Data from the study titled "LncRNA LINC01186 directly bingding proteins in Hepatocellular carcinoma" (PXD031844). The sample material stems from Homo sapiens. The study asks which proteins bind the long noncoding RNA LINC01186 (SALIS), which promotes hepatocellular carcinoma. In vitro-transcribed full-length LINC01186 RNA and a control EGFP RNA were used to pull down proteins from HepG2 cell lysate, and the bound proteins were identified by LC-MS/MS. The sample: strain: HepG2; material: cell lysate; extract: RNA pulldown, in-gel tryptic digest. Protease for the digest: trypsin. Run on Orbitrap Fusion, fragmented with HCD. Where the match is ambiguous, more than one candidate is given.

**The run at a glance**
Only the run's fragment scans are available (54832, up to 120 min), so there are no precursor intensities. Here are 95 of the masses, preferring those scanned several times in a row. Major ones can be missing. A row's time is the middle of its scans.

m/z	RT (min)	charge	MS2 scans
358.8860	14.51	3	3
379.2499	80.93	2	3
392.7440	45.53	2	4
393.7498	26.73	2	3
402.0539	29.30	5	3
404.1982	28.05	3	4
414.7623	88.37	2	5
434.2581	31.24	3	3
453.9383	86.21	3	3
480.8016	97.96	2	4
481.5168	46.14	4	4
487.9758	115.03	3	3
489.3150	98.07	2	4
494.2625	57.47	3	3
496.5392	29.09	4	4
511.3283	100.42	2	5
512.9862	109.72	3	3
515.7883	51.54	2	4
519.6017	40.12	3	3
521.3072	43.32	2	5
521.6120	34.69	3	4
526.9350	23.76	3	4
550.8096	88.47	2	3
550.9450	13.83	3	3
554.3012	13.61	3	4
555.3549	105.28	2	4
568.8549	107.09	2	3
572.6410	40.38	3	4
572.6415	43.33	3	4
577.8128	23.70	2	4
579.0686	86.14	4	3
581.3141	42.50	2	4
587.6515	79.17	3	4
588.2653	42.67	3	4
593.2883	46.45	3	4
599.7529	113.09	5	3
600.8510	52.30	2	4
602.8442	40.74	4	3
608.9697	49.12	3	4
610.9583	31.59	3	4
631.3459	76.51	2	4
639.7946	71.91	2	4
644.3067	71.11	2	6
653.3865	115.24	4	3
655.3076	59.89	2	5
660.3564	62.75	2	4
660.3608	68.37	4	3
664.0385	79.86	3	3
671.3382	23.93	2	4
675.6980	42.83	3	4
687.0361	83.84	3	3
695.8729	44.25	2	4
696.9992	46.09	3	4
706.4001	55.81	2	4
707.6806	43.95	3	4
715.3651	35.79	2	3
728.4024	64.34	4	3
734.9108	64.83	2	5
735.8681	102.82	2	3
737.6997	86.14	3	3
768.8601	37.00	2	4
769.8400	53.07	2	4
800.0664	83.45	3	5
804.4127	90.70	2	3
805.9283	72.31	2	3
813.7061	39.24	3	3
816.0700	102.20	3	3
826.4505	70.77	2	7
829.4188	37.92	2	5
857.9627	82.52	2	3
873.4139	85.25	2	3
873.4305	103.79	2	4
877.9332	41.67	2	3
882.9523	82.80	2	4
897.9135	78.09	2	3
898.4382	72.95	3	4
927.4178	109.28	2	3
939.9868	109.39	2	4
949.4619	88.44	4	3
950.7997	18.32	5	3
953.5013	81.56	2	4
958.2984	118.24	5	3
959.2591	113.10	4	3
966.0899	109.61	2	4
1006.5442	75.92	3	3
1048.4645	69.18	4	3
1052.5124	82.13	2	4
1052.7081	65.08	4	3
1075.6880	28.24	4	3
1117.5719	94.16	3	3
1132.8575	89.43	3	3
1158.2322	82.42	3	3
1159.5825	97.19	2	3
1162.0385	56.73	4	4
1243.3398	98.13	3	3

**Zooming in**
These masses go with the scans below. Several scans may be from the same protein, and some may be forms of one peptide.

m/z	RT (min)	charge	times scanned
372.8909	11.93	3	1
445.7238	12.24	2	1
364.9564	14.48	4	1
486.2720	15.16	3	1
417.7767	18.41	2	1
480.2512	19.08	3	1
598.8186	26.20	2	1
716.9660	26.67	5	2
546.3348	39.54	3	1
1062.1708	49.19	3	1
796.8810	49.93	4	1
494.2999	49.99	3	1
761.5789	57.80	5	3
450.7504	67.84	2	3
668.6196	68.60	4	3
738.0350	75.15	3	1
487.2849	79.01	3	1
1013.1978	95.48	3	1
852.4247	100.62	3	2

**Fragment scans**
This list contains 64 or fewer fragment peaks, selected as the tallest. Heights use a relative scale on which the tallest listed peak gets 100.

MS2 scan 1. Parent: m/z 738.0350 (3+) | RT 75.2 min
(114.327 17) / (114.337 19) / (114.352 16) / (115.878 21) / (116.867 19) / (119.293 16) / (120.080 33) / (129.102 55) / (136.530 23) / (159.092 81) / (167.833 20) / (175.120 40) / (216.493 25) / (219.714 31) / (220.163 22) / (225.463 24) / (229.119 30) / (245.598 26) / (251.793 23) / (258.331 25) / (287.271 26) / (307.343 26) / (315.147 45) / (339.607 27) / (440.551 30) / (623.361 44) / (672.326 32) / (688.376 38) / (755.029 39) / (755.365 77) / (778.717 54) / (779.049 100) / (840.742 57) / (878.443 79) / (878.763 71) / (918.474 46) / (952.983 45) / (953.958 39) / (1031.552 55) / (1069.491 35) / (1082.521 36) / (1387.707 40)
Fragment annotation: none
Call: no confident match

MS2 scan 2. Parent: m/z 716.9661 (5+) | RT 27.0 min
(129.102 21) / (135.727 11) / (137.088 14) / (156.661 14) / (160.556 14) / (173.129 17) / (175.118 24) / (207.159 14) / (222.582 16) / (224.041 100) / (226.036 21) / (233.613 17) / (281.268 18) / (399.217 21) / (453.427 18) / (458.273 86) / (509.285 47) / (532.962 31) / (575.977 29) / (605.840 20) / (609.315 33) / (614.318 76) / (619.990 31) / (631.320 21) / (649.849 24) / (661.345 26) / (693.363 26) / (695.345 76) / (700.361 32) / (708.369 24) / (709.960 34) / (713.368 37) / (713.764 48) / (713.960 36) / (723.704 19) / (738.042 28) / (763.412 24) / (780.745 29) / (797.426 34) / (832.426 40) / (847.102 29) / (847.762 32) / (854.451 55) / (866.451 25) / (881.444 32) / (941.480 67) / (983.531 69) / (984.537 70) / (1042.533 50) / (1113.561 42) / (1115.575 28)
Fragment annotation: 175.118 is y1; 399.217 is y7(2+); 458.273 is y4; 509.285 is b15(3+); 532.962 is b16(3+); 575.977 is b17(3+); 614.318 is b18(3+); 700.361 is y6; 713.368 is precursor-H2O(5+); 738.042 is b21(3+); 763.412 is b15(2+); 780.745 is b22(3+); 797.426 is y7; 847.102 is b24(3+); 854.451 is y8; 941.480 is y9; 984.537 is b9-NH3; 1042.533 is y10; 1113.561 is y11
Call: SRGPPRPRPAPAVGEAEDKENQQATSGPNQPSVR
Posterior probability: 90%

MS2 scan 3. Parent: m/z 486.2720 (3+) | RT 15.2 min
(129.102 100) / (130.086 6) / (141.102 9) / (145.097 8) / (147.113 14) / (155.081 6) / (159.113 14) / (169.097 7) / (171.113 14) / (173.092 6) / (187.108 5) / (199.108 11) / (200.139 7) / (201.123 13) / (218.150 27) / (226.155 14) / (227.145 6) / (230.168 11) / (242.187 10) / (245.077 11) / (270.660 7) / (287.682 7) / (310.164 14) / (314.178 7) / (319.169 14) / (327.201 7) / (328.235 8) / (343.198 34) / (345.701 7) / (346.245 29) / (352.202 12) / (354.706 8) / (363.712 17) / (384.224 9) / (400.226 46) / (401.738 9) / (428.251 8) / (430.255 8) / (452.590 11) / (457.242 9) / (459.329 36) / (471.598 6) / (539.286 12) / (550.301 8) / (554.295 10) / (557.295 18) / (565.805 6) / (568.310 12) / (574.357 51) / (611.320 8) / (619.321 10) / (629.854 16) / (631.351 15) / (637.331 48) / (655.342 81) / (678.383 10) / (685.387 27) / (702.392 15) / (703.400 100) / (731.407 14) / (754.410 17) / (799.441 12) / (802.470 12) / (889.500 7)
Fragment annotation: 129.102 is y1-H2O; 130.086 is y1-NH3; 147.113 is y1; 155.081 is int(GP); 159.113 is int(SV-CO); 169.097 is int(SV-H2O); 171.113 is a2; 187.108 is int(SV); 199.108 is b2; 200.139 is y2-H2O; 201.123 is y2-NH3; 218.150 is y2; 226.155 is int(PK); 230.168 is y4(2+); 242.187 is int(IK); 245.077 is int(ED); 287.682 is y5(2+); 319.169 is b7-H2O(2+); 327.201 is b3; 328.235 is y3-H2O; 343.198 is y6-H2O(2+); 346.245 is y3; 352.202 is y6(2+); 384.224 is b4; 401.738 is y7(2+); 428.251 is int(DIKA); 452.590 is y13(3+); 459.329 is y4; 550.301 is b6-H2O; 554.295 is int(PKGPSS); 557.295 is y11-NH3(2+); 565.805 is y11(2+); 568.310 is b6; 574.357 is y5; 629.854 is y12(2+); 637.331 is b7-H2O; 655.342 is b7; 678.383 is y13(2+); 685.387 is y6-H2O; 703.400 is y6; 754.410 is b8; 802.470 is y7; 889.500 is y8
Call: TPKGPSSVEDIKAK
Posterior probability: 99%

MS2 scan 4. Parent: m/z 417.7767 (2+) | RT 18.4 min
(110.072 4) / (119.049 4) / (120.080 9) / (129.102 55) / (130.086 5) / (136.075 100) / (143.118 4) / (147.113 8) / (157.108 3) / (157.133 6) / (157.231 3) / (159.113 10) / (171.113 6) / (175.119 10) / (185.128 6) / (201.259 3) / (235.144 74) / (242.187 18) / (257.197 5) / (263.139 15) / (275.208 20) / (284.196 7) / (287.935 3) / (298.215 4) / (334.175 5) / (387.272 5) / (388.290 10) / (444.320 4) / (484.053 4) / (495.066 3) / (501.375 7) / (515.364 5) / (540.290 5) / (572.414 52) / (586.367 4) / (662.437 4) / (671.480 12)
Fragment annotation: 129.102 is y1-H2O; 130.086 is y1-NH3; 136.075 is imm Y; 143.118 is int(VA-CO); 147.113 is y1; 157.133 is int(AL-CO); 171.113 is int(VA); 185.128 is int(AL); 235.144 is a2; 242.187 is int(LK); 257.197 is y2-H2O; 263.139 is b2; 275.208 is y2; 284.196 is int(VAL); 298.215 is int(ALL); 334.175 is b3; 388.290 is y3; 501.375 is y4; 572.414 is y5; 671.480 is y6
Call: YVALLKK
Posterior probability: 99%

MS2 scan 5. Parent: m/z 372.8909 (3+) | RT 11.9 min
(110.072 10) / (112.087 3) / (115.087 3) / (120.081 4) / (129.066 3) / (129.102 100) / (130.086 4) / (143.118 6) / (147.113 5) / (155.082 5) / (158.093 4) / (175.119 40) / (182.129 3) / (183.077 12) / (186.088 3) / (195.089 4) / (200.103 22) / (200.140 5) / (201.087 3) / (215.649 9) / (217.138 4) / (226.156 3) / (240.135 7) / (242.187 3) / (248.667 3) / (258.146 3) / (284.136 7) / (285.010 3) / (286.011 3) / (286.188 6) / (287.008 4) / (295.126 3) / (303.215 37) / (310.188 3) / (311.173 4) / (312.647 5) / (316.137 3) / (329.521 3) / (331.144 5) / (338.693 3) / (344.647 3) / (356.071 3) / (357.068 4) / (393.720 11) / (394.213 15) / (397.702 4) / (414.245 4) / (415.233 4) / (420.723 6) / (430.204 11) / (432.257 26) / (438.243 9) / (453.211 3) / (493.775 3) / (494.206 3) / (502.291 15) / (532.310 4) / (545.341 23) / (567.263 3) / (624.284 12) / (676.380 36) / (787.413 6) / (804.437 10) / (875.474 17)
Fragment annotation: 112.087 is imm R-NH3; 158.093 is y1-NH3; 175.119 is y1; 200.103 is int(AQ); 200.140 is int(KA); 240.135 is int(EK-H2O); 242.187 is b2; 258.146 is int(EK); 286.188 is y2-NH3; 303.215 is y2; 331.144 is int(AQM); 338.693 is y5(2+); 393.720 is y6-H2O(2+); 394.213 is y6-NH3(2+); 414.245 is y3-H2O; 415.233 is y3-NH3; 432.257 is y3; 438.243 is y7(2+); 493.775 is y8-NH3(2+); 502.291 is y8(2+); 545.341 is y4; 676.380 is y5; 787.413 is y6-NH3; 804.437 is y6; 875.474 is y7
Call: LKAQMIEKR
Posterior probability: 99%

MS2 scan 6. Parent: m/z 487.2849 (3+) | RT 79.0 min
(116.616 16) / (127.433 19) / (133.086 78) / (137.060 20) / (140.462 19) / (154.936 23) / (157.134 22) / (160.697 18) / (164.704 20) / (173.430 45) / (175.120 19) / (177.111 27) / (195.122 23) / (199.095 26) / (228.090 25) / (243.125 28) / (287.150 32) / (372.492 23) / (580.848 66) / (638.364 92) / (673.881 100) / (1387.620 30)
Fragment annotation: 157.134 is a2; 175.120 is y1; 580.848 is y9(2+); 638.364 is y10(2+); 673.881 is y11(2+)
Call: LADSLRLQQLFR
Posterior probability: 90%

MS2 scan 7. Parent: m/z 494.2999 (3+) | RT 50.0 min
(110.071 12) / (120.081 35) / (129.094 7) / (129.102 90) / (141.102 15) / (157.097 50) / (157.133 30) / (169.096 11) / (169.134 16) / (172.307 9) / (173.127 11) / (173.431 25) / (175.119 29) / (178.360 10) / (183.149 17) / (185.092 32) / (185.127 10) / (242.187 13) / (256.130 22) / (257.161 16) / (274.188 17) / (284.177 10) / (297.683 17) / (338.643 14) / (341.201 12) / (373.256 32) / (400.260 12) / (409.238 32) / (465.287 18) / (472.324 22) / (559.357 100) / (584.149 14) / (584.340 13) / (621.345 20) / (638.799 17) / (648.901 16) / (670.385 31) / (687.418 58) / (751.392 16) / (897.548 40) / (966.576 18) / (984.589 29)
Fragment annotation: 141.102 is int(PA-CO); 157.097 is a2; 157.133 is int(AL-CO); 169.096 is int(PA); 175.119 is y1; 185.092 is b2; 185.127 is int(AL); 242.187 is int(LK); 256.130 is b3; 257.161 is y2-NH3; 274.188 is y2; 341.201 is b7(2+); 373.256 is y3; 465.287 is y13(3+); 472.324 is y4; 559.357 is y5; 584.340 is b6; 648.901 is y12(2+); 670.385 is y6-NH3; 687.418 is y6; 897.548 is y8; 966.576 is y9-H2O; 984.589 is y9
Call: SPALKSPLQSVVVR
Posterior probability: 99%

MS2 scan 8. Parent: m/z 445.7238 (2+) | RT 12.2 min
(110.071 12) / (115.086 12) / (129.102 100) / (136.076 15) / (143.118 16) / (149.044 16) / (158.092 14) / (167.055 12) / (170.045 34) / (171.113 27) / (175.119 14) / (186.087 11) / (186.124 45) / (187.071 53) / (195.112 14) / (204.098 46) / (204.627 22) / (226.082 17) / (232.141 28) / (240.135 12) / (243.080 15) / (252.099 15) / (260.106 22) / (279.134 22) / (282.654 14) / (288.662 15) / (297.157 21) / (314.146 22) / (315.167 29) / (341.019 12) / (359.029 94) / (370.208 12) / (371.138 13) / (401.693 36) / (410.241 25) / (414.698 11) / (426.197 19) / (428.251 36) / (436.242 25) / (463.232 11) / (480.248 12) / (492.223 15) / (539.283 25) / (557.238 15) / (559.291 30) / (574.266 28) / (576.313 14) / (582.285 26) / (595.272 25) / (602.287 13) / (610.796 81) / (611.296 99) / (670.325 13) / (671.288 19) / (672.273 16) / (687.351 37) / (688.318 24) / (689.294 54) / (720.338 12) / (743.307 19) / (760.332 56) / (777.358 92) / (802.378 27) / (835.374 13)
Fragment annotation: 143.118 is a2; 171.113 is b2; 186.087 is y2-H2O; 187.071 is y2-NH3; 204.098 is y2; 297.157 is int(GKE-H2O); 314.146 is y3-H2O; 315.167 is int(GKE); 410.241 is b4-H2O; 428.251 is b4; 559.291 is b5; 670.325 is b6-NH3; 687.351 is b6; 720.338 is y6; 760.332 is y7-NH3; 777.358 is y7
Call: IGKEMQNA
Posterior probability: 99%

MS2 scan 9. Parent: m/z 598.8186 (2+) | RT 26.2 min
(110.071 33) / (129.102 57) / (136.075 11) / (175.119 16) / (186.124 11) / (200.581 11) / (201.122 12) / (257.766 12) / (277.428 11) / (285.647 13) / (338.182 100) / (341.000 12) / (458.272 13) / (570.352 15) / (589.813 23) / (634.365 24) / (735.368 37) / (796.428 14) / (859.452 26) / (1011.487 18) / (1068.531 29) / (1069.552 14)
Fragment annotation: 136.075 is imm Y; 175.119 is y1; 186.124 is b2; 201.122 is int(LS); 338.182 is y2; 589.813 is precursor-H2O(2+); 859.452 is b9; 1068.531 is y10
Call: KGTGLLSSDYR
Posterior probability: 99%

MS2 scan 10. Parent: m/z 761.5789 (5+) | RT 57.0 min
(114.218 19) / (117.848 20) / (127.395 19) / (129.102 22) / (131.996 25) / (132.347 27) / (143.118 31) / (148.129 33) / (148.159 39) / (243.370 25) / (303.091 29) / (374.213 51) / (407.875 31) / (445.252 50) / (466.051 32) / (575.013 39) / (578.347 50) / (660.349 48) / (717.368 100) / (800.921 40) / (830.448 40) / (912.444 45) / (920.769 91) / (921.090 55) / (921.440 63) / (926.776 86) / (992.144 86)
Fragment annotation: 374.213 is y4; 445.252 is y5; 578.347 is b5; 660.349 is y8; 717.368 is y9; 800.921 is b16(2+); 830.448 is y10; 926.776 is b26(3+); 992.144 is b28(3+)
Call: NRPPLPAGTN[Deamidated]SKGPPDFSSDEEREPTPVLGSGAAAAGR
Posterior probability: 45%
Competing matches: something unlisted [55%]

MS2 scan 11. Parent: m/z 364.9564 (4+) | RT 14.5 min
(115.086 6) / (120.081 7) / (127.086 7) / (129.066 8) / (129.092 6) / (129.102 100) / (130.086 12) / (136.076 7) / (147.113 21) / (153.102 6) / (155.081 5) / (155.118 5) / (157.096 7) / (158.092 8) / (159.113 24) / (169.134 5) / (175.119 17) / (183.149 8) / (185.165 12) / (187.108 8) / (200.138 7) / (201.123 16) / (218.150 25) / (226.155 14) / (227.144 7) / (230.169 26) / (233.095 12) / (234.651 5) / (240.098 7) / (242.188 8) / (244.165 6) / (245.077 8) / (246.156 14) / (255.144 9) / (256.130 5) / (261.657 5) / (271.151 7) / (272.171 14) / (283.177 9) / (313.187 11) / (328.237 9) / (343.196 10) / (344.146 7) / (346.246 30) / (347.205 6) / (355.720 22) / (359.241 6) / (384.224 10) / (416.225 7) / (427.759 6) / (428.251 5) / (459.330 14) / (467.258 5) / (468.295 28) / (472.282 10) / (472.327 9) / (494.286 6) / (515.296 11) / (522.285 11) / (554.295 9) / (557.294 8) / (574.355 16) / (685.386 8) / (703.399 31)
The same neutral mass as scan 3, at another charge. Shared peaks include scan 3's b4, y1, y2, y3, y4, y4(2+), y5 and y6.
Fragment annotation: 129.102 is y1-H2O; 130.086 is y1-NH3; 147.113 is y1; 200.138 is y2-H2O; 201.123 is y2-NH3; 218.150 is y2; 230.169 is y4(2+); 283.177 is int(PKG); 328.237 is y3-H2O; 343.196 is y6-H2O(2+); 344.146 is int(VED); 346.246 is y3; 384.224 is b4; 428.251 is int(DIKA); 459.330 is y4; 467.258 is int(PKGPS); 554.295 is int(PKGPSS); 557.294 is y11-NH3(2+); 574.355 is y5; 685.386 is y6-H2O; 703.399 is y6
Call: TPKGPSSVEDIKAK
Posterior probability: 99%

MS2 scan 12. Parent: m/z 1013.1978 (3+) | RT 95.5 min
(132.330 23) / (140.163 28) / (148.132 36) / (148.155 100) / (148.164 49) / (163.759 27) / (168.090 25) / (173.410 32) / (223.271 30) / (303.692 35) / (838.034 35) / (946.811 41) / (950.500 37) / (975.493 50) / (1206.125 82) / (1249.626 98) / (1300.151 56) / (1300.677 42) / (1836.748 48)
Fragment annotation: none
Call: not identified

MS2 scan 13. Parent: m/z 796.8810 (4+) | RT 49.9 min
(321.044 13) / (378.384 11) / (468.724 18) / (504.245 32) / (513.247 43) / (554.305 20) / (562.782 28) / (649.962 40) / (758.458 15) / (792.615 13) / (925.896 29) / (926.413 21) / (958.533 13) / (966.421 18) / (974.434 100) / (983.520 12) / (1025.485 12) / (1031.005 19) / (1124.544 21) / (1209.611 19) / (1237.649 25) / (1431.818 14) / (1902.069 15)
Fragment annotation: 468.724 is b8-H2O(2+); 504.245 is b9-H2O(2+); 513.247 is b9(2+); 554.305 is y5; 562.782 is b10(2+); 649.962 is y19(3+); 792.615 is precursor-NH3(4+); 925.896 is y18(2+); 974.434 is y19(2+); 1025.485 is b9; 1124.544 is b10; 1237.649 is b11
Call: AHREMLESAVLPPEDMSQSGPSGSHPQGPR
Posterior probability: 60%
Competing matches: something unlisted [40%]

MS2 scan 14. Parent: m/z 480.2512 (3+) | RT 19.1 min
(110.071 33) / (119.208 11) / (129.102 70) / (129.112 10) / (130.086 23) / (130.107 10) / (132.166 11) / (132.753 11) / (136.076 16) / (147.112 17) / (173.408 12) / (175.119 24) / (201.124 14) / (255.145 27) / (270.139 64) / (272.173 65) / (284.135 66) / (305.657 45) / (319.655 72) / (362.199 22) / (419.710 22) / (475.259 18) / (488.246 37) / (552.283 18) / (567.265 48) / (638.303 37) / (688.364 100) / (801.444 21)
Fragment annotation: 110.071 is imm H; 175.119 is y1; 201.124 is int(IS); 255.145 is y2-NH3; 272.173 is y2; 284.135 is b5(2+); 319.655 is b6(2+); 419.710 is b8(2+); 488.246 is y4; 567.265 is b5; 638.303 is b6; 688.364 is y6; 801.444 is y7
Call: SARDHAISLSEPR
Posterior probability: 99%

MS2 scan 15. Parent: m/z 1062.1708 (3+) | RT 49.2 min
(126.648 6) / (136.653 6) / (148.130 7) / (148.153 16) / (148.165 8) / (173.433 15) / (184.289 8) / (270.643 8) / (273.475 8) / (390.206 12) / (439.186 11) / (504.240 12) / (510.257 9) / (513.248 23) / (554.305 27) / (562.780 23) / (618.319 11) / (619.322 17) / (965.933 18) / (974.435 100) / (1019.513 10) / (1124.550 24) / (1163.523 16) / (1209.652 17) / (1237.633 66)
Fragment annotation: 439.186 is int(PPED); 504.240 is b9-H2O(2+); 510.257 is y10(2+); 513.248 is b9(2+); 554.305 is y5; 562.780 is b10(2+); 619.322 is b11(2+); 965.933 is y19-NH3(2+); 974.435 is y19(2+); 1019.513 is y10; 1124.550 is b10; 1237.633 is b11
Call: AHREMLESAVLPPEDMSQSGPSGSHPQGPR
Posterior probability: 60%
Competing matches: something unlisted [40%]

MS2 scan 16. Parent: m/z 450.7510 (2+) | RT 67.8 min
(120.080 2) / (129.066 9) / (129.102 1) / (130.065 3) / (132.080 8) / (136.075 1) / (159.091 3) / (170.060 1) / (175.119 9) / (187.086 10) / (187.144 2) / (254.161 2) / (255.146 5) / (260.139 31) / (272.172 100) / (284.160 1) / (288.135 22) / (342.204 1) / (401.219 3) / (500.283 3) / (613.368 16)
Fragment annotation: 175.119 is y1; 254.161 is y2-H2O; 255.146 is y2-NH3; 272.172 is y2; 401.219 is y3; 500.283 is b4
Call: QKDKEPR
Posterior probability: 90%

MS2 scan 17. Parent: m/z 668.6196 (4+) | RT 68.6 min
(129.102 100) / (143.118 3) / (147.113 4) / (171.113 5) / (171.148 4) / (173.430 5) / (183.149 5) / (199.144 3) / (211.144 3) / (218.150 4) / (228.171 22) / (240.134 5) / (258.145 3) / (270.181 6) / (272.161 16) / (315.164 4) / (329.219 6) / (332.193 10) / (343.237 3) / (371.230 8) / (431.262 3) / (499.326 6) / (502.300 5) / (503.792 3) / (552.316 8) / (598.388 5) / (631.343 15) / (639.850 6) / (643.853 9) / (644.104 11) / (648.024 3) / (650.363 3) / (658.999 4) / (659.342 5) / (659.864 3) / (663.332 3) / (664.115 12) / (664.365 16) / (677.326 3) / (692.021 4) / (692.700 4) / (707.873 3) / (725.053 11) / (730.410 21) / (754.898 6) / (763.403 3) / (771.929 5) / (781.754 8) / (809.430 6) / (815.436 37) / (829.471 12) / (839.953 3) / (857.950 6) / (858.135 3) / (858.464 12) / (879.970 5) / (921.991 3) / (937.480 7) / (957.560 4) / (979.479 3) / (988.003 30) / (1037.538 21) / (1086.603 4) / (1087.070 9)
Fragment annotation: 129.102 is y1-H2O; 147.113 is y1; 258.145 is y3-NH3; 272.161 is b3; 315.164 is y4-NH3; 332.193 is y4; 648.024 is b17(3+); 664.115 is precursor-H2O(4+); 664.365 is precursor-NH3(4+); 730.410 is y8; 829.471 is y9; 921.991 is b16(2+)
Call: ALSHPAWPEEKNKQILVLGLDGAGK
Posterior probability: 75%
Competing matches: something unlisted [25%]

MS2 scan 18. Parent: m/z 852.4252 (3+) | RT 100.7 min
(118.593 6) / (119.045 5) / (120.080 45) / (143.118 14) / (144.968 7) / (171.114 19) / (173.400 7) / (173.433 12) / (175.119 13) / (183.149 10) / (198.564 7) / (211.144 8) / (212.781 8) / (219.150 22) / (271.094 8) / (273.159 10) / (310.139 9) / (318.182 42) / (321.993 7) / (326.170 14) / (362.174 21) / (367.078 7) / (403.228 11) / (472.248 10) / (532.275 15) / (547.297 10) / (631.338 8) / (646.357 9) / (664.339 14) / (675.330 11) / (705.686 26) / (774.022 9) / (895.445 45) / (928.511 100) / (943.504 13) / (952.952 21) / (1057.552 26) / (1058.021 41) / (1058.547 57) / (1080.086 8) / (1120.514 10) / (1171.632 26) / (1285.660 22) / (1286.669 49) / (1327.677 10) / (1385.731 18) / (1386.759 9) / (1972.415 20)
Fragment annotation: 120.080 is imm F; 175.119 is y1; 310.139 is b3-H2O; 326.170 is int(PID); 472.248 is y8(2+); 664.339 is y11(2+); 895.445 is y15(2+); 943.504 is y8; 952.952 is y16(2+); 1058.021 is y18(2+); 1327.677 is y11
Call: ETPLPIDPSMFPTWPAKSEQQR
Posterior probability: 90%
Probably mixed in: AVFVDLEPTVIDEVR (2+, m/z 851.46): 171.114 is b2; 318.182 is b3; 403.228 is y3; 532.275 is b5; 631.338 is y5; 928.511 is y8; 1057.552 is y9; 1285.660 is y11

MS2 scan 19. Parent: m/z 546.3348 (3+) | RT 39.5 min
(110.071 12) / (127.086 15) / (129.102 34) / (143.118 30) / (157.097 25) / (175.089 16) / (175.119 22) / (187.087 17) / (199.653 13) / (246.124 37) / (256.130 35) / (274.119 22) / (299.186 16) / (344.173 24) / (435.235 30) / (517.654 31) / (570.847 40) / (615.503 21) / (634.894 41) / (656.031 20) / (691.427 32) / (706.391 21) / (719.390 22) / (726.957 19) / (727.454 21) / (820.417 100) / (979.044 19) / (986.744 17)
Compared with scan 7, the neutral mass is about 156.10 Da heavier. The peaks in common include scan 7's b3 and y1. Moved by the same mass, divided by the ion's charge: that scan's y12(2+) to 726.957 (y13(2+) here).
Fragment annotation: 157.097 is a2; 175.119 is y1; 256.130 is b3; 570.847 is y10(2+); 634.894 is y11(2+); 726.957 is y13(2+); 727.454 is y13(2+) isotope
Call: SPALKSPLQSVVVRR
Posterior probability: 90%

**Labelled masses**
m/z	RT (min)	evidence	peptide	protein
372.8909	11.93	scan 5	LKAQMIEKR	SPTAN1
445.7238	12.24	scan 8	IGKEMQNA	CAPZA2 (or a close relative)
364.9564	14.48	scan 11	TPKGPSSVEDIKAK	NPM1
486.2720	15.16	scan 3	TPKGPSSVEDIKAK	NPM1
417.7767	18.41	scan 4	YVALLKK	EPRS1
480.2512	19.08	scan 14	SARDHAISLSEPR	PRRC2C
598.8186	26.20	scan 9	KGTGLLSSDYR	ZC3HAV1
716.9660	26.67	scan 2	SRGPPRPRPAPAVGEAEDKENQQATSGPNQPSVR	YBX3
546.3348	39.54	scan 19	SPALKSPLQSVVVRR	THRAP3
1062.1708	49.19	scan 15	AHREMLESAVLPPEDMSQSGPSGSHPQGPR (uncertain)	RRP1B, if the peptide is right
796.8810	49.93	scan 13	AHREMLESAVLPPEDMSQSGPSGSHPQGPR (uncertain)	RRP1B, if the peptide is right
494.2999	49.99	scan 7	SPALKSPLQSVVVR	THRAP3
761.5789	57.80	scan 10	NRPPLPAGTN[Deamidated]SKGPPDFSSDEEREPTPVLGSGAAAAGR (only a guess)	TMPO, if the peptide is right
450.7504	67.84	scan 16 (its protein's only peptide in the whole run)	QKDKEPR	ANKRD11 (rests on one peptide)
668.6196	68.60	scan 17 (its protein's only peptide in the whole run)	ALSHPAWPEEKNKQILVLGLDGAGK (uncertain)	ARL9, if the peptide is right (rests on one peptide)
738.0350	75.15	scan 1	not assigned	-
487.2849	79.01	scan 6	LADSLRLQQLFR	SPTAN1
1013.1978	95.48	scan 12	not assigned	-
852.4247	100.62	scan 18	ETPLPIDPSMFPTWPAKSEQQR	CDK11A (or a close relative)

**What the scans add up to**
- Scans 5 and 6: 2 peptides of Spectrin alpha chain, non-erythrocytic 1 (SPTAN1, Q13813). These scans cover residues 780-791 and 1536-1544 of its 2472 residues.
- Scans 7 and 19: 2 peptides of Thyroid hormone receptor-associated protein 3 (THRAP3, Q9Y2W1). These scans cover residues 248-262 of its 955 residues.